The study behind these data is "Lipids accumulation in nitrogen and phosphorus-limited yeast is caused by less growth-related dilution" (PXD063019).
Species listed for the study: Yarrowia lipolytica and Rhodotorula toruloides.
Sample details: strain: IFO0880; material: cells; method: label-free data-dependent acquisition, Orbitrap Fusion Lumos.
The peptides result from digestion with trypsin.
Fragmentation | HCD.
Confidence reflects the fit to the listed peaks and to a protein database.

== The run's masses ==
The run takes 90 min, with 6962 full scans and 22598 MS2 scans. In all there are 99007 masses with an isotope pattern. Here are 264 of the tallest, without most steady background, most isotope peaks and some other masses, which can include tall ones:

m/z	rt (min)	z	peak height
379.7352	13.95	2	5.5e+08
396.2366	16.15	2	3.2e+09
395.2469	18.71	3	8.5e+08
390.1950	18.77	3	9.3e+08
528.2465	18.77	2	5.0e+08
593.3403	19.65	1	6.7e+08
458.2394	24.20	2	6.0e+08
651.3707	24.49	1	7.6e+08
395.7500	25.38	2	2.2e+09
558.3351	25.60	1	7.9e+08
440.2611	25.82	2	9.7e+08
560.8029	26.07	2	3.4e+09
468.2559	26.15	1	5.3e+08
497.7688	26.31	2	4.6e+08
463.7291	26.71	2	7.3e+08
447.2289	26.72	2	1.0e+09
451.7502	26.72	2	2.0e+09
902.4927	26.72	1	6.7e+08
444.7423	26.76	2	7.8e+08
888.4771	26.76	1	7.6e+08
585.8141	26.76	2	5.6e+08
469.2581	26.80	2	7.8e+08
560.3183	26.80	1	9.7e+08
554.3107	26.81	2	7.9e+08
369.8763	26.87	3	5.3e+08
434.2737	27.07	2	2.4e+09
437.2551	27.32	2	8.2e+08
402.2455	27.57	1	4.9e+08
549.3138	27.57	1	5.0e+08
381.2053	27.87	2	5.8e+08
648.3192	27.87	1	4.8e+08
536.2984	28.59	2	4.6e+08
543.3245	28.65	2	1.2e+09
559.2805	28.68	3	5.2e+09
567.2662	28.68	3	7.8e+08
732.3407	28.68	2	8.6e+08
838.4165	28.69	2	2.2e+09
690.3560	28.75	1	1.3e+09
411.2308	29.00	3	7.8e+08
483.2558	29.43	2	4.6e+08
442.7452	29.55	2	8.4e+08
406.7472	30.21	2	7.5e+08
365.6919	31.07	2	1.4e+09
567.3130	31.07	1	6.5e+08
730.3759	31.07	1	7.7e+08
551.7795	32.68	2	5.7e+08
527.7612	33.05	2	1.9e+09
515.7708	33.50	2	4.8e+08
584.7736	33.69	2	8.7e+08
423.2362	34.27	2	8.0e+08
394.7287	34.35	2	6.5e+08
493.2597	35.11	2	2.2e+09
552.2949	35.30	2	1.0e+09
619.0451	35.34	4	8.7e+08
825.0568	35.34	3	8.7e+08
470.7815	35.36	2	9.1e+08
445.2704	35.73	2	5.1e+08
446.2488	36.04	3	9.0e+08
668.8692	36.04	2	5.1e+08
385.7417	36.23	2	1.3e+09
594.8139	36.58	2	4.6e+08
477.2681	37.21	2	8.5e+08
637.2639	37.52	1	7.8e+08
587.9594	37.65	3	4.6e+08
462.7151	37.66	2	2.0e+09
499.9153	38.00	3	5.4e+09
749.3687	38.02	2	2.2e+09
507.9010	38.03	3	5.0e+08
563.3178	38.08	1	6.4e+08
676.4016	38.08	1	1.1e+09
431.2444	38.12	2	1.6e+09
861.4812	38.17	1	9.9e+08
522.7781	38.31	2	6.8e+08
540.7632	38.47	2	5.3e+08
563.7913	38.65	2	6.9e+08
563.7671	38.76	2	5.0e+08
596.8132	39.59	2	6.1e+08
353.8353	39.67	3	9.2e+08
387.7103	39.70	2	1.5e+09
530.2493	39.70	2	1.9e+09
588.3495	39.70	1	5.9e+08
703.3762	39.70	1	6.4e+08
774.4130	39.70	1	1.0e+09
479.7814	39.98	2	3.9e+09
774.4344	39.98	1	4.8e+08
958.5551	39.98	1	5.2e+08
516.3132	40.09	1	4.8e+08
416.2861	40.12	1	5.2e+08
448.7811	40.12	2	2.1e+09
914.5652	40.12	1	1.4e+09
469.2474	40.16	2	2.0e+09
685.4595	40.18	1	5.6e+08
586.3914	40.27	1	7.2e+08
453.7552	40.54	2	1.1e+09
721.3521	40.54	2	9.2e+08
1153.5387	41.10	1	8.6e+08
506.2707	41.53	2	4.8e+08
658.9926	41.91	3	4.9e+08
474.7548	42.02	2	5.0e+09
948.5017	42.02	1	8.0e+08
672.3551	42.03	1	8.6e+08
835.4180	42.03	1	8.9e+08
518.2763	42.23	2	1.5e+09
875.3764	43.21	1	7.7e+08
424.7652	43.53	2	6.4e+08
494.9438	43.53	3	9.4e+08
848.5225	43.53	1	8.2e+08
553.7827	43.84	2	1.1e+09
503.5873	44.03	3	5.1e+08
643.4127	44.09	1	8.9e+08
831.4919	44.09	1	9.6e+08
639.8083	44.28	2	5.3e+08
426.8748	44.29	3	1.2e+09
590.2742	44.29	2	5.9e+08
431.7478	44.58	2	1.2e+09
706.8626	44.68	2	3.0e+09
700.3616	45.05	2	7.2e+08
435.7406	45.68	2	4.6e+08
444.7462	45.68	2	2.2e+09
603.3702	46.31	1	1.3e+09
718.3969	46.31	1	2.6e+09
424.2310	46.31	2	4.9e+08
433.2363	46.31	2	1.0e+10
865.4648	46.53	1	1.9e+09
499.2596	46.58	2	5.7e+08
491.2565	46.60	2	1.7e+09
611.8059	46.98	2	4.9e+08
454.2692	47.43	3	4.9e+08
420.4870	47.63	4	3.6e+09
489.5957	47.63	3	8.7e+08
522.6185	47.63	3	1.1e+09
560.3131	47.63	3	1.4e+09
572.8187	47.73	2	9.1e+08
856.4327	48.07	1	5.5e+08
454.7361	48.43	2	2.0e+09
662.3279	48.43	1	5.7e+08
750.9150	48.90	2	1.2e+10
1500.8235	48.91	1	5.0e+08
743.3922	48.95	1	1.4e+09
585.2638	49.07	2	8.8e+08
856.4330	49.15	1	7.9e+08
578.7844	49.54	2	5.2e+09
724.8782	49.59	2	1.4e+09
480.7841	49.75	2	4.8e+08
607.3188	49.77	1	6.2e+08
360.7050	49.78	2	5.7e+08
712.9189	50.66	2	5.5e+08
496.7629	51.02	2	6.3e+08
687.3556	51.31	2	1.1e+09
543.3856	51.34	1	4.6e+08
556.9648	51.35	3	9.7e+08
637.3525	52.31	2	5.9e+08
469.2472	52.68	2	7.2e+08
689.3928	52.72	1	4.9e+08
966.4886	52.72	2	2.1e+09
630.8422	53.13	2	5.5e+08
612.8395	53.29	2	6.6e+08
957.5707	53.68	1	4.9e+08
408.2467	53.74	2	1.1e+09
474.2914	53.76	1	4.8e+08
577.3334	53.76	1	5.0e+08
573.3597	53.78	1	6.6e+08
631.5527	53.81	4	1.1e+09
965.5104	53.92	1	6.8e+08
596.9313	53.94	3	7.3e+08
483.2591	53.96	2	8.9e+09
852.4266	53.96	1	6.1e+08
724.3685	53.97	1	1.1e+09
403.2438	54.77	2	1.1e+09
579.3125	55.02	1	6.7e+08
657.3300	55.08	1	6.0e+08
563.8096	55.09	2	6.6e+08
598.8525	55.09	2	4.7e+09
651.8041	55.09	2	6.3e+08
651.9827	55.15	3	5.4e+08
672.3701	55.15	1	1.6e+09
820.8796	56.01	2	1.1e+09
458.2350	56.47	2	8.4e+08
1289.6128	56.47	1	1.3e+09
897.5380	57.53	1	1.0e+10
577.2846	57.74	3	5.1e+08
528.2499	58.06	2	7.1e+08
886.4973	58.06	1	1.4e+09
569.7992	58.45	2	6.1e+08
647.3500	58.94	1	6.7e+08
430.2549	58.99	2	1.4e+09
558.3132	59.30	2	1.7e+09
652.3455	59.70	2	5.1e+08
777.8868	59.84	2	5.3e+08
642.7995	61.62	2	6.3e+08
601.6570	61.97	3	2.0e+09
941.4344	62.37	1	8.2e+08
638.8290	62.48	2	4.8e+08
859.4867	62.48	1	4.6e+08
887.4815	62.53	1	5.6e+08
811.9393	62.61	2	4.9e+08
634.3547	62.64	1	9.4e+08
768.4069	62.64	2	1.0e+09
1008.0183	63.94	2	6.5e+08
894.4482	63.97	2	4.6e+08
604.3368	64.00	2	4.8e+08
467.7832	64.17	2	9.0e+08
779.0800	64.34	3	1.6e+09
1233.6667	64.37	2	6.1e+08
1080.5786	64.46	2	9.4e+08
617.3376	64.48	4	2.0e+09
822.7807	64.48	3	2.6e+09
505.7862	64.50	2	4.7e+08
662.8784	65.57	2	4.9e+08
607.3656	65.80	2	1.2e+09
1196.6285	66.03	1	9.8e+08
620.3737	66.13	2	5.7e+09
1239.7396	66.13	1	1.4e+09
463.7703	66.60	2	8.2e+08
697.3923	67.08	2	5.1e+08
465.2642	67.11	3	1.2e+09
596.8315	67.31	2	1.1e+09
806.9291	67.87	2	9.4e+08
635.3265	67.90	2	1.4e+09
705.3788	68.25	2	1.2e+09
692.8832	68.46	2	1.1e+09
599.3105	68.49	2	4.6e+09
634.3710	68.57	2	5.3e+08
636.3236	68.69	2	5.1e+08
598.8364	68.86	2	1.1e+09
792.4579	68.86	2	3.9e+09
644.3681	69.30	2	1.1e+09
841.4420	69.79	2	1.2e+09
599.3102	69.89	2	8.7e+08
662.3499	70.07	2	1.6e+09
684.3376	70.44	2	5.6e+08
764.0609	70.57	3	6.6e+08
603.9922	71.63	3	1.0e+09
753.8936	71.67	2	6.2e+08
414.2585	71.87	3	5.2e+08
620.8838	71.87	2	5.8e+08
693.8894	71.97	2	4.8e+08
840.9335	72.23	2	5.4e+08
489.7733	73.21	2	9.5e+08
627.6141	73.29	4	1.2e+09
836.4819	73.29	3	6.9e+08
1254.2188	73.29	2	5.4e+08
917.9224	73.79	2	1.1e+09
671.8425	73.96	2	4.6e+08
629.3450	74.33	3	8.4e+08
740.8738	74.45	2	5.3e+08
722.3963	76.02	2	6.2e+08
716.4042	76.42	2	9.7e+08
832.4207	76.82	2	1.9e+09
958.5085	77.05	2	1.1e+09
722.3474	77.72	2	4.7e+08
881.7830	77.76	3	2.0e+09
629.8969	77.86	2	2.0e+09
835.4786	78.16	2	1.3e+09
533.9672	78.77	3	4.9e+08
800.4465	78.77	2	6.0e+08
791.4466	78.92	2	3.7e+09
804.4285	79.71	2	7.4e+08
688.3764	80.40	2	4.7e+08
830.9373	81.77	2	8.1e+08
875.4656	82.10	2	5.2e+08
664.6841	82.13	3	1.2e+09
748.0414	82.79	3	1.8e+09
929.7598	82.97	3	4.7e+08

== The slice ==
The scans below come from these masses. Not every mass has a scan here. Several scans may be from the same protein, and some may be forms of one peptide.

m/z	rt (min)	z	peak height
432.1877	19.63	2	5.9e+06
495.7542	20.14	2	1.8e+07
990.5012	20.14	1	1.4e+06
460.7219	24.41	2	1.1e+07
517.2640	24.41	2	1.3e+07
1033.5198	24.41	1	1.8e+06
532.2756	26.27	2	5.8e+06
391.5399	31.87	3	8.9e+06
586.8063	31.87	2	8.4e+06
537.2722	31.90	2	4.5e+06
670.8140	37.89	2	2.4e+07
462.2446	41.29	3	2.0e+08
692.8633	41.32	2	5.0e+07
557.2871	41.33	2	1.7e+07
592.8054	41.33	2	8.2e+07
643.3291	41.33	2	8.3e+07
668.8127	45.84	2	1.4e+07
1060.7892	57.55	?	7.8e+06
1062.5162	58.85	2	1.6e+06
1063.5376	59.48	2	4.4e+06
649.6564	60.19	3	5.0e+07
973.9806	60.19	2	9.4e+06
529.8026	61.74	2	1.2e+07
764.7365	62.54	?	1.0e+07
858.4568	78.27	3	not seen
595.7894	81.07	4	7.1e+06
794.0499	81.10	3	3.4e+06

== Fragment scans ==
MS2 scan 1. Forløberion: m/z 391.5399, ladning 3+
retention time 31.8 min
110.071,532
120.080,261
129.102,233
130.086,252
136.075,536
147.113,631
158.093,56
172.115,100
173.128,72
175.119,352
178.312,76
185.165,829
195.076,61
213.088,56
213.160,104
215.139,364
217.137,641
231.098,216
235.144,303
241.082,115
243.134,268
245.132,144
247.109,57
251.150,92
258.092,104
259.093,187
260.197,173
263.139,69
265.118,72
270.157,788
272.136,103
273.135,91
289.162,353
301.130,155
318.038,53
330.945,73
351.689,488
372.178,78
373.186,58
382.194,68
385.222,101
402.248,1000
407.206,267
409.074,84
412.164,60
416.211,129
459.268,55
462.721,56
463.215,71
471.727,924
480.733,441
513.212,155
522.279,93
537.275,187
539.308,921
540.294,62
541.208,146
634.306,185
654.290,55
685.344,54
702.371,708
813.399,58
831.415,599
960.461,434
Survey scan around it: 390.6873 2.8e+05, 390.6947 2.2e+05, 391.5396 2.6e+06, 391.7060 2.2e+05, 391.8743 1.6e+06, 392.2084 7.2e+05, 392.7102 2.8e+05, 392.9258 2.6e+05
Sequence: VIEEYHLNR, 99%
Protein: DNA-directed RNA polymerase subunit (FGENESH: predicted gene_6.88, A0A0K3CFM9)
Identified fragments: y3 = 402.248 | y7-H2O²⁺ = 471.727 | y4 = 539.308 | a2 = 185.165 | y4²⁺ = 270.157 | y5 = 702.371 | y6 = 831.415 | immonium Y = 136.075 | immonium H = 110.071 | y5²⁺ = 351.689 | y7²⁺ = 480.733 | y7 = 960.461 | int. IE-CO = 215.139 | y2 = 289.162 | y1 = 175.119 | int. IE = 243.134 | y6-H2O²⁺ = 407.206 | int. EE-CO = 231.098 | y8²⁺ = 537.275 | int. EE = 259.093 | b5 = 634.306 | int. YH = 301.130 | y6²⁺ = 416.211 | int. EE-H2O = 241.082 | b2 = 213.160 | y2-NH3 = 272.136 | y3-NH3 = 385.222 | y4-NH3 = 522.279 | int. HL = 251.150 | int. YH-CO = 273.135 | int. IEE = 372.178 | y6-H2O = 813.399 | y1-NH3 = 158.093 | y5-NH3 = 685.344

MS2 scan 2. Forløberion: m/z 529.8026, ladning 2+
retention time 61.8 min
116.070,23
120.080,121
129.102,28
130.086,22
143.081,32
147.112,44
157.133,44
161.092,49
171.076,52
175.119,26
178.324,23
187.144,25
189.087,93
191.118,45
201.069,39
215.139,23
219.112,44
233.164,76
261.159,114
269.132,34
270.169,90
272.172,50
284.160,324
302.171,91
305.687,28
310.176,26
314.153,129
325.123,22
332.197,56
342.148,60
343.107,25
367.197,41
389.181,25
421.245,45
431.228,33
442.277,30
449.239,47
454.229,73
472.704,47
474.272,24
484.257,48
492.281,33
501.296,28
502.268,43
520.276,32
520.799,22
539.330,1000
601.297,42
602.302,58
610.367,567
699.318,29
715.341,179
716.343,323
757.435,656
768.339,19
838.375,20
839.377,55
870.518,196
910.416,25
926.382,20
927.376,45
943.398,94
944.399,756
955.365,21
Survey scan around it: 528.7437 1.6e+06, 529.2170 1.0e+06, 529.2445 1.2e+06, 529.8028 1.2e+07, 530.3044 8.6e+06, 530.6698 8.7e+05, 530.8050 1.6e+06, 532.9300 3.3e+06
Sequence: STLFAPGLPR, 99%
Protein: RHTO0S19e02740g1_1 (RHTO0S_19e02740g, A0A061BFG7)
Identified fragments: y5 = 539.330 | y7 = 757.435 | y6 = 610.367 | b3-H2O = 284.160 | y8 = 870.518 | immonium F = 120.080 | int. LF = 261.159 | b2 = 189.087 | b3 = 302.171 | y5²⁺ = 270.169 | int. LF-CO = 233.164 | int. LFA = 332.197 | b2-H2O = 171.076 | y2 = 272.172 | a2 = 161.092 | b4 = 449.239 | a4 = 421.245 | int. FA-CO = 191.118 | int. FA = 219.112 | b5-H2O = 502.268 | b4-H2O = 431.228 | a5 = 492.281 | b5 = 520.276 | y4 = 442.277 | y6²⁺ = 305.687 | y1 = 175.119 | int. TL-CO = 187.144 | int. TL = 215.139 | parent-H2O²⁺ = 520.799

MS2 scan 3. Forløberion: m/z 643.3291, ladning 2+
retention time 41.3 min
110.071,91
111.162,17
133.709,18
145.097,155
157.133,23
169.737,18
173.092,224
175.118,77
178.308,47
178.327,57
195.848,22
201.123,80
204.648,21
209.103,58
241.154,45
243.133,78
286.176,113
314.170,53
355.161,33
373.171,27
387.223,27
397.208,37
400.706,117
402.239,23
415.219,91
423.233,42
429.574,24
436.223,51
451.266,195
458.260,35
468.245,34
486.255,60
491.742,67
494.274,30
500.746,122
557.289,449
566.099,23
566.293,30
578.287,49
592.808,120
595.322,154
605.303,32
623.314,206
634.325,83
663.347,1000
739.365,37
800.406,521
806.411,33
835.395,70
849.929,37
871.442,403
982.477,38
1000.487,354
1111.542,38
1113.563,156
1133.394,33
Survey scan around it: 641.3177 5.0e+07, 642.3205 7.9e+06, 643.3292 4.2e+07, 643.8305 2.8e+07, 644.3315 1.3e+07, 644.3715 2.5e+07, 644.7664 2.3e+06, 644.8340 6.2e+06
Sequence: TALEAHPDYIR, 99%
Protein: Coatomer subunit beta' (FGENESH: predicted gene_1.424, A0A0K3C6U5)
Identified fragments: y5 = 663.347 | y6 = 800.406 | y9²⁺ = 557.289 | y7 = 871.442 | y8 = 1000.487 | b2 = 173.092 | b6 = 623.314 | y3 = 451.266 | y9 = 1113.563 | a2 = 145.097 | a6 = 595.322 | y8²⁺ = 500.746 | y10²⁺ = 592.808 | y6²⁺ = 400.706 | b3 = 286.176 | immonium H = 110.071 | b4 = 415.219 | parent-H2O²⁺ = 634.325 | int. LE = 243.133 | y1 = 175.118 | b8 = 835.395 | y8-H2O²⁺ = 491.742 | b5 = 486.255 | int. AH = 209.103 | int. ALE = 314.170 | y7²⁺ = 436.223 | b10 = 1111.542 | y8-H2O = 982.477 | b4-H2O = 397.208 | a5 = 458.260 | b5-H2O = 468.245 | b6-H2O = 605.303 | y4 = 566.293 | a4 = 387.223

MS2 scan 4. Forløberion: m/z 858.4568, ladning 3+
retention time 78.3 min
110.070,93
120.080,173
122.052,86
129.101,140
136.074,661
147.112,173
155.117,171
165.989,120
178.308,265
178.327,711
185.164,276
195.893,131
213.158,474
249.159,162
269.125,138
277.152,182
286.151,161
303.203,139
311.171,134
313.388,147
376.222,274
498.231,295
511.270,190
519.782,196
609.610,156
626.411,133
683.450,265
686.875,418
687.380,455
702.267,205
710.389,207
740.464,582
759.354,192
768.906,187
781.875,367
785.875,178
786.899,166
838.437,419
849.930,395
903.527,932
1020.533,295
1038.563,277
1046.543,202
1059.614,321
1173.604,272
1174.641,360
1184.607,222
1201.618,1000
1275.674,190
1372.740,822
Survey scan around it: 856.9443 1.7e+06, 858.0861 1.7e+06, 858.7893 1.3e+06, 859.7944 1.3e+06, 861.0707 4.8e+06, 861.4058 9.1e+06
Sequence: ERPN[+0.9840]LVQVTYPTDGVYGGPLLGVK, 95%
Protein: Coatomer subunit beta' (FGENESH: predicted gene_1.424, A0A0K3C6U5)
Identified fragments: b10 = 1201.618 | y9 = 903.527 | y14 = 1372.740 | immonium Y = 136.074 | y8 = 740.464 | int. LV = 213.158 | y14²⁺ iso1 = 687.380 | b7 = 838.437 | y14²⁺ = 686.875 | y12 = 1174.641 | y11 = 1059.614 | b4 = 498.231 | b9-H2O = 1020.533 | b9 = 1038.563 | int. LV-CO = 185.164 | y7 = 683.450 | b10-NH3 = 1184.607 | b6 = 710.389 | b9²⁺ = 519.782 | y13 = 1275.674 | b9-NH3²⁺ = 511.270 | y1 = 147.112 | b2 = 286.151 | y1-H2O = 129.101 | y3 = 303.203 | b2-NH3 = 269.125

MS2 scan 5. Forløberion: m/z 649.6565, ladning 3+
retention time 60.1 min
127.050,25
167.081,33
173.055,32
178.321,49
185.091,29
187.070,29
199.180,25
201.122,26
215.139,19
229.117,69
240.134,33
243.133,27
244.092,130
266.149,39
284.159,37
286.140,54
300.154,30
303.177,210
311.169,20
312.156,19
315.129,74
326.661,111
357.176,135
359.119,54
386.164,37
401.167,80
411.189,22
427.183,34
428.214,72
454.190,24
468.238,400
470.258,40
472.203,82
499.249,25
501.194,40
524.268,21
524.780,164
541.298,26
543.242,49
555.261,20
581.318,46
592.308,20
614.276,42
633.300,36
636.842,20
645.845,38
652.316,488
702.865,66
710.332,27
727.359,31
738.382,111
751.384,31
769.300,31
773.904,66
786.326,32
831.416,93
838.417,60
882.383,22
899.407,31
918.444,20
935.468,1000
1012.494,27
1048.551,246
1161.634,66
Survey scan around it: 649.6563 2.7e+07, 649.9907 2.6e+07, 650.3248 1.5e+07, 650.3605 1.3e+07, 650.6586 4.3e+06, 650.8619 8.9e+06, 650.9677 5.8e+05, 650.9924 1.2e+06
Sequence: GDLDAANEILPSVPHDQR, 99%
Protein: Coatomer subunit beta' (FGENESH: predicted gene_1.424, A0A0K3C6U5)
Identified fragments: y8 = 935.468 | y5 = 652.316 | y8²⁺ = 468.238 | y9 = 1048.551 | y2 = 303.177 | y9²⁺ = 524.780 | int. NEI = 357.176 | int. NE = 244.092 | y13²⁺ = 738.382 | y5²⁺ = 326.661 | y15²⁺ = 831.416 | b5 = 472.203 | b4 = 401.167 | int. ANE = 315.129 | int. ANEI = 428.214 | int. DL = 229.117 | y10 = 1161.634 | y12²⁺ = 702.865 | y14²⁺ = 773.904 | y7 = 838.417 | b3 = 286.140 | b6 = 543.242 | y10²⁺ = 581.318 | int. NEIL = 470.258 | int. PSV-H2O = 266.149 | y11²⁺ = 645.845 | int. PSV = 284.159 | int. AANE = 386.164 | int. PSVPHD = 633.300 | int. PS-H2O = 167.081 | b8 = 786.326 | b2 = 173.055 | b9 = 899.407 | y6 = 751.384 | b8-NH3 = 769.300 | int. LDA = 300.154 | int. DA = 187.070 | int. PS = 185.091 | int. EI = 243.133 | b10 = 1012.494 | int. DL-CO = 201.122 | b5-H2O = 454.190 | b9-NH3 = 882.383 | y16³⁺ = 592.308 | y11-H2O²⁺ = 636.842 | y4 = 555.261 | y8-NH3 = 918.444 | int. EI-CO = 215.139

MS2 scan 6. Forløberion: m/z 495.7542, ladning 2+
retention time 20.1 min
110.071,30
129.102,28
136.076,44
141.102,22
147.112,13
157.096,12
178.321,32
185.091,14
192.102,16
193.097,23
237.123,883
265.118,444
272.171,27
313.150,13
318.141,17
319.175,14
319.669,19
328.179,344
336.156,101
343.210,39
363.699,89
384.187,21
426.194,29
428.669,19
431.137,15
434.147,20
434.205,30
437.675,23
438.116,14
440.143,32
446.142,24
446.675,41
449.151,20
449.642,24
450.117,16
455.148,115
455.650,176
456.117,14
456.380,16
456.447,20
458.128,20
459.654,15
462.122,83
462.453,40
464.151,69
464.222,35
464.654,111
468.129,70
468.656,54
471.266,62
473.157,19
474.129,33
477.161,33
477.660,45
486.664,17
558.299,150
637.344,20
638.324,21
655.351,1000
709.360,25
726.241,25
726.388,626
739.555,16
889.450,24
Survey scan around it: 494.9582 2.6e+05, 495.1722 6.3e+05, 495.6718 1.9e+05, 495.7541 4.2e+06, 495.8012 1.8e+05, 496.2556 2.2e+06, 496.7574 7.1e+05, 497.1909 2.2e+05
Sequence: TYAPSQAPR, 99%
Protein: Coatomer subunit beta' (FGENESH: predicted gene_1.424, A0A0K3C6U5)
Identified fragments: y6 = 655.351 | a2 = 237.123 | y7 = 726.388 | b2 = 265.118 | y6²⁺ = 328.179 | y5 = 558.299 | b3 = 336.156 | y7²⁺ = 363.699 | y4 = 471.266 | immonium Y = 136.076 | y3 = 343.210 | y2 = 272.171 | y7-NH3 = 709.360 | y8 = 889.450 | int. APSQ = 384.187 | y6-NH3 = 638.324 | y6-H2O = 637.344 | y6-NH3²⁺ = 319.669 | b3-H2O = 318.141 | y6-H2O²⁺ = 319.175 | int. PS = 185.091 | int. PSQ = 313.150 | int. PS-CO = 157.096

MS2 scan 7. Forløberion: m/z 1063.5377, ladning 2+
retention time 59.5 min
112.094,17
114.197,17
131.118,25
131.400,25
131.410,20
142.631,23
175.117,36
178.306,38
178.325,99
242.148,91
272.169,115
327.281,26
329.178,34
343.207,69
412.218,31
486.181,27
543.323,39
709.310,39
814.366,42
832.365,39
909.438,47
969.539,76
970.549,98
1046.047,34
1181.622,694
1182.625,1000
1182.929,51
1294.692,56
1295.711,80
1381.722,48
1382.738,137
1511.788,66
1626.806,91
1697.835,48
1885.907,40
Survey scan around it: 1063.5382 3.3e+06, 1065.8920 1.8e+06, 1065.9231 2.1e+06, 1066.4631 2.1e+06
Sequence: LQSTADESIPDGQQLSLAPR, 99%
Protein: Coatomer subunit beta' (FGENESH: predicted gene_1.424, A0A0K3C6U5)
Identified fragments: y11 iso1 = 1182.625 | y11 = 1181.622 | y2 = 272.169 | b2 = 242.148 | y9 = 969.539 | y3 = 343.207 | y12 = 1294.692 | y13 = 1381.722 | b8-H2O = 814.366 | b8 = 832.365 | y5 = 543.323 | y1 = 175.117 | b3 = 329.178 | b4-H2O = 412.218

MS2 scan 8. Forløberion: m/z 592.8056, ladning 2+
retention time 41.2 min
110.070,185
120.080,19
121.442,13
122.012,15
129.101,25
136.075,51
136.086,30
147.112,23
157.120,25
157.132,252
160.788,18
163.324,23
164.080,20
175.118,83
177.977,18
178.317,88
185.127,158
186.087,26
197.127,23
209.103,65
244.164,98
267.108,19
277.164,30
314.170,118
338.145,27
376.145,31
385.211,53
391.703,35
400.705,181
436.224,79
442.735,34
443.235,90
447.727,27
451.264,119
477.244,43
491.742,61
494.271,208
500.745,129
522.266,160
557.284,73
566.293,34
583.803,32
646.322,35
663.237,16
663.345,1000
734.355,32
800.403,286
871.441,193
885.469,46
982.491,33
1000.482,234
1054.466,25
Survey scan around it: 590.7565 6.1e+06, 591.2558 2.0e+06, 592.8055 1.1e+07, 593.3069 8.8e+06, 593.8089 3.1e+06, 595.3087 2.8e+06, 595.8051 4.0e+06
Against scan 3, the neutral mass is about 101.05 Da lighter. The two peak together, so the shorter may have broken off the longer in the ion source. The peaks in common include scan 3's y5, y6, y6²⁺, y7, y7²⁺, y8, y8²⁺ and y9²⁺. Moved by the same mass: scan 3's b3 to 185.127 (b2 here), b4 to 314.170 (b3 here), b5 to 385.211 (b4 here), b6 to 522.266 (b5 here).
Sequence: ALEAHPDYIR, 99%
Protein: Coatomer subunit beta' (FGENESH: predicted gene_1.424, A0A0K3C6U5)
Identified fragments: y5 = 663.345 | y6 = 800.403 | a2 = 157.132 | y8 = 1000.482 | a5 = 494.271 | y7 = 871.441 | immonium H = 110.070 | y6²⁺ = 400.705 | b5 = 522.266 | b2 = 185.127 | y8²⁺ = 500.745 | y3 = 451.264 | b3 = 314.170 | y1 = 175.118 | y7²⁺ = 436.224 | y9²⁺ = 557.284 | int. AH = 209.103 | y8-H2O²⁺ = 491.742 | b4 = 385.211 | immonium Y = 136.075 | y6-H2O²⁺ = 391.703 | y5-NH3 = 646.322 | y4 = 566.293 | parent-H2O²⁺ = 583.803 | int. EAH = 338.145

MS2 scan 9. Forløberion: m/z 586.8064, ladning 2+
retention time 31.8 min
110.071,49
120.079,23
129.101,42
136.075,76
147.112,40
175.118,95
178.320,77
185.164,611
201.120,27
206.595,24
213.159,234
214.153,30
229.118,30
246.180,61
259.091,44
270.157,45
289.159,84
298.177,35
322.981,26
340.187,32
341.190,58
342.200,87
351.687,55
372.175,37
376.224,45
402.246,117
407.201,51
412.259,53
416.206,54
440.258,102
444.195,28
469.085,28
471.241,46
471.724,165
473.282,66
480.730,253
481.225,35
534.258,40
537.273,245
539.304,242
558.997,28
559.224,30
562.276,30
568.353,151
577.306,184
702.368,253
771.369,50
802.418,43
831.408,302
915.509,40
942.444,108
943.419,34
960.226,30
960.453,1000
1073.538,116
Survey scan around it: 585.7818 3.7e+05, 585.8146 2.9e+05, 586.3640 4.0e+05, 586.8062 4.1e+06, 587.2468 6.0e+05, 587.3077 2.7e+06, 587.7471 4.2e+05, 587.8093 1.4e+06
Same neutral mass as scan 1, at another charge and at about the same time. The peaks in common include that scan's y4²⁺, y5, y5²⁺, y6, y6²⁺, y7, y7²⁺ and y8²⁺.
Sequence: VIEEYHLNR, 99%
Protein: DNA-directed RNA polymerase subunit (FGENESH: predicted gene_6.88, A0A0K3CFM9)
Identified fragments: y7 = 960.453 | a2 = 185.164 | y6 = 831.408 | y7²⁺ = 480.730 | y5 = 702.368 | y8²⁺ = 537.273 | y4 = 539.304 | b2 = 213.159 | y7-H2O²⁺ = 471.724 | y3 = 402.246 | y8 = 1073.538 | y7-H2O = 942.444 | y1 = 175.118 | b3 = 342.200 | y2 = 289.159 | immonium Y = 136.075 | y5²⁺ = 351.687 | y6²⁺ = 416.206 | y6-H2O²⁺ = 407.201 | b6 = 771.369 | immonium H = 110.071 | b4 = 471.241 | y4²⁺ = 270.157 | int. EE = 259.091 | int. IEE = 372.175 | y7-NH3 = 943.419

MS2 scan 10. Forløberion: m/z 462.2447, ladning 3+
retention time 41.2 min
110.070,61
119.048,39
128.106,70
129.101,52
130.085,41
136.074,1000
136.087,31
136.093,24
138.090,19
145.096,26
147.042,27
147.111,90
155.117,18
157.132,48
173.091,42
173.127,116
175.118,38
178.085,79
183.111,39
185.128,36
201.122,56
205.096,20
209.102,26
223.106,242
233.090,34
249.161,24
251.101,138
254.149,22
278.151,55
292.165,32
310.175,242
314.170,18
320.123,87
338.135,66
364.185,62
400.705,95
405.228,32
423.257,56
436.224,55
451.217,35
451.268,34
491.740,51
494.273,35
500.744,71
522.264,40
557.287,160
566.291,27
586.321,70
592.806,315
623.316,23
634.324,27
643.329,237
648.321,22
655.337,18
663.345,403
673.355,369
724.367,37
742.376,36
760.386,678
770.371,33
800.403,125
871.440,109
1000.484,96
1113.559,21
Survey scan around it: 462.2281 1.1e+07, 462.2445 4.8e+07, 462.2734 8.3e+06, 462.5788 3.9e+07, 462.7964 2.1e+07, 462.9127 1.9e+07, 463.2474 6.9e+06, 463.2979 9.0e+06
Compared with scan 3, the neutral mass is about 99.07 Da heavier. The peaks in common include that scan's y6²⁺, y7, y7²⁺, y8, y8²⁺, y9, y9²⁺ and y10²⁺.
Sequence: VTALEAHPDYIR, 99%
Protein: Coatomer subunit beta' (FGENESH: predicted gene_1.424, A0A0K3C6U5)
Identified fragments: immonium Y = 136.074 | y5 = 663.345 | y10²⁺ = 592.806 | y11²⁺ = 643.329 | y9²⁺ = 557.287 | y6 = 800.403 | a2 = 173.127 | y7 = 871.440 | y8 = 1000.484 | y6²⁺ = 400.705 | y8²⁺ = 500.744 | immonium H = 110.070 | b2 = 201.122 | y7²⁺ = 436.224 | y8-H2O²⁺ = 491.740 | int. AL-CO = 157.132 | int. TA = 173.091 | b2-H2O = 183.111 | y1 = 175.118 | int. AL = 185.128 | y3 = 451.268 | y4 = 566.291 | y11-H2O²⁺ = 634.324 | int. TA-CO = 145.096 | int. AH = 209.102 | y2-NH3²⁺ = 136.093 | b3-H2O = 254.149 | y9 = 1113.559 | int. ALE = 314.170

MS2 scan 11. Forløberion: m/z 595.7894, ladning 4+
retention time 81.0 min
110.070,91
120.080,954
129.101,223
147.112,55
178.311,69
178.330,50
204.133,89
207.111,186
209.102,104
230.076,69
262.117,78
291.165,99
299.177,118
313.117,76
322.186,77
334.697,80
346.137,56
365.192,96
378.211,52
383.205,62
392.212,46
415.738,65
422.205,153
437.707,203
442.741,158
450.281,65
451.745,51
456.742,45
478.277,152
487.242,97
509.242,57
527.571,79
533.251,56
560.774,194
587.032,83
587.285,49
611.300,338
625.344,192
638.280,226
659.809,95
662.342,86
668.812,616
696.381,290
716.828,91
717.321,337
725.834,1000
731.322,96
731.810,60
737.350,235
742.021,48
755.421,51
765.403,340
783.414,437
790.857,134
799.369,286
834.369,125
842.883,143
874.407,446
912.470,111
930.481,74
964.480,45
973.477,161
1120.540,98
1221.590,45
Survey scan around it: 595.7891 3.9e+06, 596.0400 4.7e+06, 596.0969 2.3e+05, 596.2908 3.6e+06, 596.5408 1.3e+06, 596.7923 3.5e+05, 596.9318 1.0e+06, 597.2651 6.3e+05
Sequence: GVAHIFASFNDTFVHVTDMSGK, 99%
Protein: Ribosomal protein S11-domain containing protein (AAT19DRAFT_9265, A0A2T0AJK2)
Identified fragments: y13²⁺ = 725.834 | immonium F = 120.080 | y12²⁺ = 668.812 | y8 = 874.407 | b8 = 783.414 | b8-H2O = 765.403 | y11²⁺ = 611.300 | y13-NH3²⁺ = 717.321 | b7 = 696.381 | y14²⁺ = 799.369 | y7 = 737.350 | y6 = 638.280 | a2 = 129.101 | y8²⁺ = 437.707 | y10²⁺ = 560.774 | b6 = 625.344 | y9 = 973.477 | y4 = 422.205 | b5 = 478.277 | y15²⁺ = 842.883 | y14-NH3²⁺ = 790.857 | y15-NH3²⁺ = 834.369 | b9-H2O = 912.470 | int. AH = 209.102 | y3 = 291.165 | y10 = 1120.540 | y9²⁺ = 487.242 | b4 = 365.192 | y12-H2O²⁺ = 659.809 | immonium H = 110.070 | y13-H2O²⁺ = 716.828 | y2 = 204.133 | int. FN = 262.117 | int. AHI = 322.186 | b9 = 930.481 | int. ND = 230.076 | a5 = 450.281 | b8-H2O²⁺ = 383.205 | y14³⁺ = 533.251 | y1 = 147.112 | a8 = 755.421 | y20³⁺ = 742.021 | b8²⁺ = 392.212 | b9-H2O²⁺ = 456.742 | y11 = 1221.590

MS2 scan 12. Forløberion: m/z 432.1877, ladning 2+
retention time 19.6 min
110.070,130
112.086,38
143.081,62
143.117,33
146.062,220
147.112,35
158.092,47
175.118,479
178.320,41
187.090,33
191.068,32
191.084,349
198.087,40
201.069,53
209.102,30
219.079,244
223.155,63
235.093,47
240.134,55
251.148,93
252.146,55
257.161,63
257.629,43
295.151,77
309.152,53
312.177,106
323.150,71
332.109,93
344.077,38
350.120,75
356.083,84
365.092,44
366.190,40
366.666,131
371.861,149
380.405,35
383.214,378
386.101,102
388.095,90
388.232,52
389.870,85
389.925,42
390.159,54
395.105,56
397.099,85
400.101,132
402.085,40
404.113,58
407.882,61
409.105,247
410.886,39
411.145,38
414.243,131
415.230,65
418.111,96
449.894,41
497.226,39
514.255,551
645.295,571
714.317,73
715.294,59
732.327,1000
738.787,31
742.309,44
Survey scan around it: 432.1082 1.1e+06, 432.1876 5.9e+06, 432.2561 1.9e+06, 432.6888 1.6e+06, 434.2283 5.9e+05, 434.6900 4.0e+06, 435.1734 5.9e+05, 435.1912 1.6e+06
Sequence: MSMMAHR, 99%
Protein: DNA-directed RNA polymerase subunit (FGENESH: predicted gene_6.88, A0A0K3CFM9)
Identified fragments: y6 = 732.327 | y5 = 645.295 | y4 = 514.255 | y1 = 175.118 | y3 = 383.214 | a2 = 191.084 | b2 = 219.079 | y6²⁺ = 366.666 | immonium H = 110.070 | y2 = 312.177 | b3-H2O = 332.109 | y2-NH3 = 295.151 | b3 = 350.120 | y6-H2O = 714.317 | y5²⁺ = 323.150 | y6-NH3 = 715.294 | b2-H2O = 201.069 | y1-NH3 = 158.092 | y4²⁺ = 257.629 | y3-NH3 = 366.190 | y4-NH3 = 497.226 | immonium R-NH3 = 112.086 | int. AH = 209.102

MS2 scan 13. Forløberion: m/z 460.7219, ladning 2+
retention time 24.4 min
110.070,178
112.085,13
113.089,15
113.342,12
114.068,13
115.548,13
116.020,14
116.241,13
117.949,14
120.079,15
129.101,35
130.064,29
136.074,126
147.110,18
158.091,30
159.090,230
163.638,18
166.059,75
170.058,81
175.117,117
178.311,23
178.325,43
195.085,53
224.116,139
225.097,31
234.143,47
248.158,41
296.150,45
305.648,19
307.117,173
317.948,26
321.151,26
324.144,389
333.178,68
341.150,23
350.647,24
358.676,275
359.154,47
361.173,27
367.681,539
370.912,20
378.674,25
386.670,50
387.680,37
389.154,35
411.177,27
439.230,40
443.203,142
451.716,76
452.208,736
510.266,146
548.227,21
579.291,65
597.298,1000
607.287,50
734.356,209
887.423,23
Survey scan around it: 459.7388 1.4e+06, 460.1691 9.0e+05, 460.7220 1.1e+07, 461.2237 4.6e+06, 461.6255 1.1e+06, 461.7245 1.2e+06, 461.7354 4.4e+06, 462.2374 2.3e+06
Sequence: WHSATYR, 98%
Protein: Coatomer subunit beta' (FGENESH: predicted gene_1.424, A0A0K3C6U5)
Identified fragments: y5 = 597.298 | parent-NH3²⁺ = 452.208 | y6²⁺ = 367.681 | b2 = 324.144 | y6-H2O²⁺ = 358.676 | immonium W = 159.090 | y6 = 734.356 | immonium H = 110.070 | y4 = 510.266 | immonium Y = 136.074 | y1 = 175.117 | parent-H2O²⁺ = 451.716 | y5-H2O = 579.291 | a2 = 296.150 | y3 = 439.230 | int. HS = 225.097 | y1-NH3 = 158.091 | b3 = 411.177 | y2-NH3 = 321.151 | immonium R-NH3 = 112.085

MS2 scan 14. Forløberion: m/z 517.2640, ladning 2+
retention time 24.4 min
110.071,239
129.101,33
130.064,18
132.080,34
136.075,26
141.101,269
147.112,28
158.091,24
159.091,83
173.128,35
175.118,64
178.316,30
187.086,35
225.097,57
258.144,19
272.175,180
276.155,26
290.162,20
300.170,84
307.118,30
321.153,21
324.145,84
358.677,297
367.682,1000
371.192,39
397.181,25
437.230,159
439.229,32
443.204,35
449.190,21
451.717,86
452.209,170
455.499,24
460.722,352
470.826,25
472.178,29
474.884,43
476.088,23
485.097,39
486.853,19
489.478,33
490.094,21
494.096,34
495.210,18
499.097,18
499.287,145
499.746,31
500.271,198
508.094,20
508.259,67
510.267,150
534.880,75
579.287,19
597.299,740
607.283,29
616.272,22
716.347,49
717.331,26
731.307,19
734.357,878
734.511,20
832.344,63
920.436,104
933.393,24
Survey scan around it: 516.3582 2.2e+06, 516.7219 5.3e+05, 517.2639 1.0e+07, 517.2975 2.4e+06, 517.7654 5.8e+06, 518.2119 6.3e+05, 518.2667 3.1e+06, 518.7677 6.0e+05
Compared with scan 13, the neutral mass is about 113.08 Da heavier. The two peak together, so the shorter may have broken off the longer in the ion source. The peaks in common include scan 13's y1, y3, y4, y5, y6 and y6²⁺. Shifted by that mass: that scan's b2 to 437.230 (b3 here).
Sequence: IWHSATYR, 99%
Protein: Coatomer subunit beta' (FGENESH: predicted gene_1.424, A0A0K3C6U5)
Identified fragments: y6²⁺ = 367.682 | y6 = 734.357 | y5 = 597.299 | y7²⁺ = 460.722 | y6-H2O²⁺ = 358.677 | immonium H = 110.071 | a2 = 272.175 | y7-NH3²⁺ = 452.209 | b3 = 437.230 | y4 = 510.267 | y7 = 920.436 | y7-H2O²⁺ = 451.717 | int. WH = 324.145 | b2 = 300.170 | immonium W = 159.091 | parent-H2O²⁺ = 508.259 | y1 = 175.118 | int. HS = 225.097 | y6-H2O = 716.347 | y3 = 439.229 | y6-NH3 = 717.331 | immonium Y = 136.075 | int. HSAT = 397.181 | y1-NH3 = 158.091 | y2-NH3 = 321.153 | y5-H2O = 579.287

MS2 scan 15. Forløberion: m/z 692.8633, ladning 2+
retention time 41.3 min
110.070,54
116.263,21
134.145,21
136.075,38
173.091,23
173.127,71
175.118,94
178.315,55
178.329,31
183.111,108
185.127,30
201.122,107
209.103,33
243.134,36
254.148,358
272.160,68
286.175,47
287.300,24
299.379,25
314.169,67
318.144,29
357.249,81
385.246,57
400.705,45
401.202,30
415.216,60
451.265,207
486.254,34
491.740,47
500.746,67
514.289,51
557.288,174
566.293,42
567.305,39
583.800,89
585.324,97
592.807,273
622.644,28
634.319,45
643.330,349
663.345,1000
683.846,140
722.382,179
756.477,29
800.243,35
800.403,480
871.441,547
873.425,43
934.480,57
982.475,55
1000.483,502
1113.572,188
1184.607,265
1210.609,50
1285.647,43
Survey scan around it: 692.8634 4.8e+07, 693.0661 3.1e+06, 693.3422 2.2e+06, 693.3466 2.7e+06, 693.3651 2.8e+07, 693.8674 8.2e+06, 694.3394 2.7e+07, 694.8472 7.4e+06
The same neutral mass as scan 10, in a different charge state and at about the same time. The peaks in common include that scan's y6²⁺, y7, y8, y8²⁺, y9, y9²⁺, y10²⁺ and y11²⁺.
Sequence: VTALEAHPDYIR, 99%
Protein: Coatomer subunit beta' (FGENESH: predicted gene_1.424, A0A0K3C6U5)
Identified fragments: y5 = 663.345 | y7 = 871.441 | y8 = 1000.483 | y6 = 800.403 | b3-H2O = 254.148 | y11²⁺ = 643.330 | y10²⁺ = 592.807 | y10 = 1184.607 | y3 = 451.265 | y9 = 1113.572 | b7 = 722.382 | y9²⁺ = 557.288 | b2-H2O = 183.111 | b2 = 201.122 | b6 = 585.324 | y1 = 175.118 | y10-H2O²⁺ = 583.800 | a4 = 357.249 | a2 = 173.127 | b3 = 272.160 | y8²⁺ = 500.746 | int. ALE = 314.169 | int. TALE = 415.216 | b4 = 385.246 | y8-H2O = 982.475 | immonium H = 110.070 | b5 = 514.289 | b11 = 1210.609 | int. TAL = 286.175 | y8-H2O²⁺ = 491.740 | y11-H2O²⁺ = 634.319 | y6²⁺ = 400.705 | y11 = 1285.647 | y4 = 566.293 | immonium Y = 136.075 | int. LE = 243.134 | int. AH = 209.103 | int. AL = 185.127 | int. TA = 173.091

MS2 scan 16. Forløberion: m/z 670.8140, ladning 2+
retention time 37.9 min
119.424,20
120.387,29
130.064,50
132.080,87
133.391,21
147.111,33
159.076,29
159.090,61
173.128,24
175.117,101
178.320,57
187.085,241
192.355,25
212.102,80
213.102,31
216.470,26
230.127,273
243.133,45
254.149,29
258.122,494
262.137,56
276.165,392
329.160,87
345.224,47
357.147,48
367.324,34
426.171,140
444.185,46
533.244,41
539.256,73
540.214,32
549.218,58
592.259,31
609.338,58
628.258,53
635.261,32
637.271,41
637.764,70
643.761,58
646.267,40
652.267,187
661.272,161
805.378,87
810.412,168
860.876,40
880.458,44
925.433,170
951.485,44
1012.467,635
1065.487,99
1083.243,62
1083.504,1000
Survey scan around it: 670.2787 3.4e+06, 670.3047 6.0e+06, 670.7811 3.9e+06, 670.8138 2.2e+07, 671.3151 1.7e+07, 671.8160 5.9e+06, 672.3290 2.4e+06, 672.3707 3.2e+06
Sequence: AWASDSNTYAVR, 99%
Protein: Coatomer subunit beta' (FGENESH: predicted gene_1.424, A0A0K3C6U5)
Identified fragments: y10 = 1083.504 | y9 = 1012.467 | b2 = 258.122 | a2 = 230.127 | y8 = 925.433 | y7 = 810.412 | y1 = 175.117 | y10-H2O = 1065.487 | b3 = 329.160 | immonium W = 159.090 | y5 = 609.338 | y3 = 345.224 | y10-H2O²⁺ = 533.244 | int. AS = 159.076

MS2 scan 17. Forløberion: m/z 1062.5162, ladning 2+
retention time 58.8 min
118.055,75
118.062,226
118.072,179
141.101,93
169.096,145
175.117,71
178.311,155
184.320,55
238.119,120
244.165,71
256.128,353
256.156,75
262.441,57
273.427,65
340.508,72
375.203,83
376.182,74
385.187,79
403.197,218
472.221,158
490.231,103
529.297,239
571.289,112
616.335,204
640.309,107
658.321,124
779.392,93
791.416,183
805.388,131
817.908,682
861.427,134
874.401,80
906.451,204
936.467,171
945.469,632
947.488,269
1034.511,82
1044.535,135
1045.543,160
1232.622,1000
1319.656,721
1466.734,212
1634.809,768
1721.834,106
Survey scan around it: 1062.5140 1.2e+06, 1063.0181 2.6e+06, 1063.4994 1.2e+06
Sequence: FSPASPAFSPTSPAYSPTSPK, 99%
Protein: DNA-directed RNA polymerase subunit (FGENESH: predicted gene_6.88, A0A0K3CFM9)
Identified fragments: y12 = 1232.622 | y16 = 1634.809 | y13 = 1319.656 | y16²⁺ = 817.908 | y19²⁺ = 945.469 | int. SPA = 256.128 | y9 = 947.488 | y5 = 529.297 | b4 = 403.197 | y14 = 1466.734 | y6 = 616.335 | y19-H2O²⁺ = 936.467 | b5-H2O = 472.221 | int. PA = 169.096 | y17²⁺ = 861.427 | b8 = 805.388 | b7 = 658.321 | int. SPA-H2O = 238.119 | int. PASPAF = 571.289 | b7-H2O = 640.309 | y17 = 1721.834 | b5 = 490.231 | int. PA-CO = 141.101 | y7 = 779.392 | a4 = 375.203 | y10 = 1034.511 | b9-H2O = 874.401 | b4-H2O = 385.187 | y2 = 244.165

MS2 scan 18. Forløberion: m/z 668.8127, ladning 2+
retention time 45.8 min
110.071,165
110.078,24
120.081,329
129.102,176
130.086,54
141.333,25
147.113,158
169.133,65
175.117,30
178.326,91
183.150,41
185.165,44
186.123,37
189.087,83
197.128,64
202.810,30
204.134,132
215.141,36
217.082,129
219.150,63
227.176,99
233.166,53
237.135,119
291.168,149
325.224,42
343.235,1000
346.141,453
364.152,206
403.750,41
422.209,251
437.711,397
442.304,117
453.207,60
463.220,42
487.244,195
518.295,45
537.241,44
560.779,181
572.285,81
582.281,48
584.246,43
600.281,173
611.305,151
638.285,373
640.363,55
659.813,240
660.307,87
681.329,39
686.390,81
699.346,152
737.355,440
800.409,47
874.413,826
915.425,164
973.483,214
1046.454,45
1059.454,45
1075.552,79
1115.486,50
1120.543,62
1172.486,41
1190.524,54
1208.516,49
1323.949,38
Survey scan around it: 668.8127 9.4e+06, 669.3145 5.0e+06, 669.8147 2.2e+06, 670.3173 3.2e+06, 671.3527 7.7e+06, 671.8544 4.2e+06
Relative to scan 11, the neutral mass is about 1043.52 Da lighter. Recurring here: scan 11's y7, y8, y8²⁺, y9, y9²⁺, y10, y10²⁺ and y11²⁺.
Sequence: DTFVHVTDMSGK, 99%
Protein: Ribosomal protein S11-domain containing protein (AAT19DRAFT_9265, A0A2T0AJK2)
Identified fragments: y8 = 874.413 | b3-H2O = 346.141 | y7 = 737.355 | y8²⁺ = 437.711 | y6 = 638.285 | immonium F = 120.081 | y4 = 422.209 | parent-H2O²⁺ = 659.813 | y9 = 973.483 | b3 = 364.152 | y9²⁺ = 487.244 | y10²⁺ = 560.779 | y1-H2O = 129.102 | b5 = 600.281 | immonium H = 110.071 | b8 = 915.425 | y1 = 147.113 | b6 = 699.346 | y11²⁺ = 611.305 | y3 = 291.168 | y2 = 204.134 | b2 = 217.082 | int. VH = 237.135 | parent-NH3²⁺ = 660.307 | a2 = 189.087 | a5 = 572.285 | y10 = 1120.543 | y1-NH3 = 130.086 | b11 = 1190.524 | b10-H2O = 1115.486 | b9 = 1046.454 | y5 = 537.241 | b4 = 463.220 | y2-H2O = 186.123

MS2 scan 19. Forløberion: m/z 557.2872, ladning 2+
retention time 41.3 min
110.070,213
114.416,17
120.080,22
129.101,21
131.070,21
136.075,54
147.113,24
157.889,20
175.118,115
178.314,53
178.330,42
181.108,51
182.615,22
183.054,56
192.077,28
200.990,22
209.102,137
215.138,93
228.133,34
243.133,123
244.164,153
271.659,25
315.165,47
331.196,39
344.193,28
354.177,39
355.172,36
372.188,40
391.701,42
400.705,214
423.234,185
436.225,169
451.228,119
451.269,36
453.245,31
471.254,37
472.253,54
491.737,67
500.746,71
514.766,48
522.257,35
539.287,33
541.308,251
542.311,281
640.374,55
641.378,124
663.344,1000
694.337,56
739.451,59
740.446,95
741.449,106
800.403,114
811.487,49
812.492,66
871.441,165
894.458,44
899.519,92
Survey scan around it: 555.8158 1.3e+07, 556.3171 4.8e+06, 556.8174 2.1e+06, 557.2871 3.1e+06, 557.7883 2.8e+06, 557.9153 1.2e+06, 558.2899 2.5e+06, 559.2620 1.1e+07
Relative to scan 8, the neutral mass is about 71.04 Da lighter. The two peak together, so the shorter may have broken off the longer in the ion source. Shared peaks include scan 8's y1, y3, y5, y6, y6²⁺, y7, y7²⁺ and y8²⁺. Shifted by that mass: that scan's b3 to 243.133 (b2 here), b5 to 451.228 (b4 here).
Sequence: LEAHPDYIR, 99%
Protein: Coatomer subunit beta' (FGENESH: predicted gene_1.424, A0A0K3C6U5)
Identified fragments: y5 = 663.344 | y6²⁺ = 400.705 | immonium H = 110.070 | a4 = 423.234 | y7²⁺ = 436.225 | y7 = 871.441 | int. AH = 209.102 | b2 = 243.133 | b4 = 451.228 | y1 = 175.118 | y6 = 800.403 | a2 = 215.138 | y8²⁺ = 500.746 | y8-H2O²⁺ = 491.737 | immonium Y = 136.075 | int. AH-CO = 181.108 | y6-H2O²⁺ = 391.701 | y3 = 451.269

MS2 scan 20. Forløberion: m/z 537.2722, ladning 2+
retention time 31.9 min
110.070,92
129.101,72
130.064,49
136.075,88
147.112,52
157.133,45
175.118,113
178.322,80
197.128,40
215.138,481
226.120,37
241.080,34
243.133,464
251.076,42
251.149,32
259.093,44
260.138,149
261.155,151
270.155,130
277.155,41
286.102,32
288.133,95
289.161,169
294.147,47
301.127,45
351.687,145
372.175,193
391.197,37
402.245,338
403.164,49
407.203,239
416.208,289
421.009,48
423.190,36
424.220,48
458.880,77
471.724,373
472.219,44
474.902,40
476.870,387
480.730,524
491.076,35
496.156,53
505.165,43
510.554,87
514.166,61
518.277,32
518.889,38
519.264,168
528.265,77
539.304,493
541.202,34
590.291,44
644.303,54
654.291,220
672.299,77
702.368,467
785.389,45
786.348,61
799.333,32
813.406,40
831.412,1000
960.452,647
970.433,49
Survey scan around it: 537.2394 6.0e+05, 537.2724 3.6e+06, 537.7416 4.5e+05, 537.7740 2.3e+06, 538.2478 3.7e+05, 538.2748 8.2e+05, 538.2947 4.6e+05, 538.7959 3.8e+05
Relative to scan 1, this peptide measures about 99.07 Da lighter. The two peak together, so the shorter may have broken off the longer in the ion source. The peaks in common include scan 1's y4, y4²⁺, y5, y5²⁺, y6, y6²⁺, y7 and y7²⁺.
Sequence: IEEYHLNR, 99%
Protein: DNA-directed RNA polymerase subunit (FGENESH: predicted gene_6.88, A0A0K3CFM9)
Identified fragments: y6 = 831.412 | y7 = 960.452 | y7²⁺ = 480.730 | y4 = 539.304 | a2 = 215.138 | y5 = 702.368 | b2 = 243.133 | y7-H2O²⁺ = 471.724 | y3 = 402.245 | y6²⁺ = 416.208 | y6-H2O²⁺ = 407.203 | b5-H2O = 654.291 | b3 = 372.175 | y2 = 289.161 | y5²⁺ = 351.687 | y4²⁺ = 270.155 | y1 = 175.118 | immonium H = 110.070 | immonium Y = 136.075 | b5 = 672.299 | parent-H2O²⁺ = 528.265 | a5 = 644.303 | b6 = 785.389 | int. YH = 301.127 | int. EE = 259.093 | y7-NH3²⁺ = 472.219 | y6-H2O = 813.406 | int. EE-H2O = 241.080 | int. HL = 251.149

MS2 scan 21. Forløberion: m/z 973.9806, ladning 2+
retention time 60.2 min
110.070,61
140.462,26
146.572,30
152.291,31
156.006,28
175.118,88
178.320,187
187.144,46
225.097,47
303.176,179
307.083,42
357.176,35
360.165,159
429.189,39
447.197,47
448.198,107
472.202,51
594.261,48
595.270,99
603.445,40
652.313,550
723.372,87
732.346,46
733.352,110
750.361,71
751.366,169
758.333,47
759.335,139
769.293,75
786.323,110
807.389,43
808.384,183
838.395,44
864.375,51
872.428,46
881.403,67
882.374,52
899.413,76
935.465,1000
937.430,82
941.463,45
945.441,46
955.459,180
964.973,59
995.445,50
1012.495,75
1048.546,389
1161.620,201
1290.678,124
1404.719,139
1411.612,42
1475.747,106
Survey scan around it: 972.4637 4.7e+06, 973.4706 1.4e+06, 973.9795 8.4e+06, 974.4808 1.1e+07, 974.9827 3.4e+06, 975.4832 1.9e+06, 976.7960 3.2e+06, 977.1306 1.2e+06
Same neutral mass as scan 5, in a different charge state and at about the same time. Shared peaks include scan 5's b8, b9, b10, y2, y5, y8, y9 and y10.
Sequence: GDLDAANEILPSVPHDQR, 99%
Protein: Coatomer subunit beta' (FGENESH: predicted gene_1.424, A0A0K3C6U5)
Identified fragments: y8 = 935.465 | y5 = 652.313 | y9 = 1048.546 | y10 = 1161.620 | y2 = 303.176 | y12 = 1404.719 | y11 = 1290.678 | b8 = 786.323 | y13 = 1475.747 | y1 = 175.118 | b9 = 899.413 | b10 = 1012.495 | b8-NH3 = 769.293 | b9-H2O = 881.403 | immonium H = 110.070 | parent-H2O²⁺ = 964.973 | b9-NH3 = 882.374 | b5 = 472.202 | a8 = 758.333 | int. NEI = 357.176

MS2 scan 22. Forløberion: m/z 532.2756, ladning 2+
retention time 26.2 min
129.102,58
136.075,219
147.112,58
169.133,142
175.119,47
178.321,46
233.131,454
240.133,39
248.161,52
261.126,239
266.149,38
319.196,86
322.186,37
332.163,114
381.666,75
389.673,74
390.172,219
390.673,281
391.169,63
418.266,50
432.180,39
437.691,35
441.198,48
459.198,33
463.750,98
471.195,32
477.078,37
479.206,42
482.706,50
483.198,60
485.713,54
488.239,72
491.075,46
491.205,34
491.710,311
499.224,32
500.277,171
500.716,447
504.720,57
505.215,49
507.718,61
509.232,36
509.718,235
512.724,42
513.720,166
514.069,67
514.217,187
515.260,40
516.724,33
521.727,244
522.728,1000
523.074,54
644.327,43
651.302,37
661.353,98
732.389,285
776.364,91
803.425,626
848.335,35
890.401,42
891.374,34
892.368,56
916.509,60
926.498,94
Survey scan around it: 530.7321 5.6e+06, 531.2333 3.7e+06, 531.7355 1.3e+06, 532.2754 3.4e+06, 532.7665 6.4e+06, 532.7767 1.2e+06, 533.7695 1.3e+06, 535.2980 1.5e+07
Sequence: M[+15.9949]LAAQDVATK, 99%
Protein: Ribosomal protein S11-domain containing protein (AAT19DRAFT_9265, A0A2T0AJK2)
Identified fragments: y8 = 803.425 | a2 = 233.131 | y7 = 732.389 | b2 = 261.126 | parent-CH4SO²⁺ = 500.277 | b3 = 332.163 | y6 = 661.353 | y3 = 319.196 | y9 = 916.509 | y1 = 147.112 | y1-H2O = 129.102 | y2 = 248.161 | y4 = 418.266 | y6-NH3 = 644.327

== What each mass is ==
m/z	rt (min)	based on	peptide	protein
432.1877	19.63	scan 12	MSMMAHR	DNA-directed RNA polymerase subunit (A0A0K3CFM9)
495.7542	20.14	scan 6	TYAPSQAPR	Coatomer subunit beta' (A0A0K3C6U5)
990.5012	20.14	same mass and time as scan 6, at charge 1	TYAPSQAPR	Coatomer subunit beta' (A0A0K3C6U5)
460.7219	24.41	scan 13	WHSATYR	Coatomer subunit beta' (A0A0K3C6U5)
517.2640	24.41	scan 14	IWHSATYR	Coatomer subunit beta' (A0A0K3C6U5)
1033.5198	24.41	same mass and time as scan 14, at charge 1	IWHSATYR	Coatomer subunit beta' (A0A0K3C6U5)
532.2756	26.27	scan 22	M[+15.9949]LAAQDVATK	Ribosomal protein S11-domain containing protein (A0A2T0AJK2)
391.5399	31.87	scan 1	VIEEYHLNR	DNA-directed RNA polymerase subunit (A0A0K3CFM9)
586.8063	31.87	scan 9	VIEEYHLNR	DNA-directed RNA polymerase subunit (A0A0K3CFM9)
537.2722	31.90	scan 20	IEEYHLNR	DNA-directed RNA polymerase subunit (A0A0K3CFM9)
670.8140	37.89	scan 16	AWASDSNTYAVR	Coatomer subunit beta' (A0A0K3C6U5)
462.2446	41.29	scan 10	VTALEAHPDYIR	Coatomer subunit beta' (A0A0K3C6U5)
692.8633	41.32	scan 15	VTALEAHPDYIR	Coatomer subunit beta' (A0A0K3C6U5)
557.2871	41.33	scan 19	LEAHPDYIR	Coatomer subunit beta' (A0A0K3C6U5)
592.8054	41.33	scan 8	ALEAHPDYIR	Coatomer subunit beta' (A0A0K3C6U5)
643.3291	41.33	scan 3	TALEAHPDYIR	Coatomer subunit beta' (A0A0K3C6U5)
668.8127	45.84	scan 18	DTFVHVTDMSGK	Ribosomal protein S11-domain containing protein (A0A2T0AJK2)
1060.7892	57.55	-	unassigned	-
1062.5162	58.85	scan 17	FSPASPAFSPTSPAYSPTSPK	DNA-directed RNA polymerase subunit (A0A0K3CFM9)
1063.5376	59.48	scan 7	LQSTADESIPDGQQLSLAPR	Coatomer subunit beta' (A0A0K3C6U5)
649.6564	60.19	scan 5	GDLDAANEILPSVPHDQR	Coatomer subunit beta' (A0A0K3C6U5)
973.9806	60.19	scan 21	GDLDAANEILPSVPHDQR	Coatomer subunit beta' (A0A0K3C6U5)
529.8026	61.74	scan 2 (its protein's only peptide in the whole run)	STLFAPGLPR	RHTO0S19e02740g1_1 (A0A061BFG7) (rests on one peptide)
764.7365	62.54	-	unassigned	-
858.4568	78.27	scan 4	ERPN[+0.9840]LVQVTYPTDGVYGGPLLGVK	Coatomer subunit beta' (A0A0K3C6U5)
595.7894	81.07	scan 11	GVAHIFASFNDTFVHVTDMSGK	Ribosomal protein S11-domain containing protein (A0A2T0AJK2)
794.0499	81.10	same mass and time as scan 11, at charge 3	GVAHIFASFNDTFVHVTDMSGK	Ribosomal protein S11-domain containing protein (A0A2T0AJK2)

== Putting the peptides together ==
- Scans 1, 9, 12, 17 and 20: 4 peptides of DNA-directed RNA polymerase subunit (FGENESH: predicted gene_6.88, A0A0K3CFM9). These scans cover residues 465-471, 1043-1051 and 1663-1683 of its 1766 residues.
- Scans 3, 4, 5, 6, 7, 8, 10, 13, 14, 15, 16, 19 and 21: 11 peptides of Coatomer subunit beta' (FGENESH: predicted gene_1.424, A0A0K3C6U5). These scans cover residues 91-102, 254-261, 326-345, 394-405, 419-442, 601-618 and 763-771 of its 900 residues.
- Scans 11, 18 and 22: 3 peptides of Ribosomal protein S11-domain containing protein (AAT19DRAFT_9265, A0A2T0AJK2). These scans cover residues 62-83 and 108-117 of its 184 residues.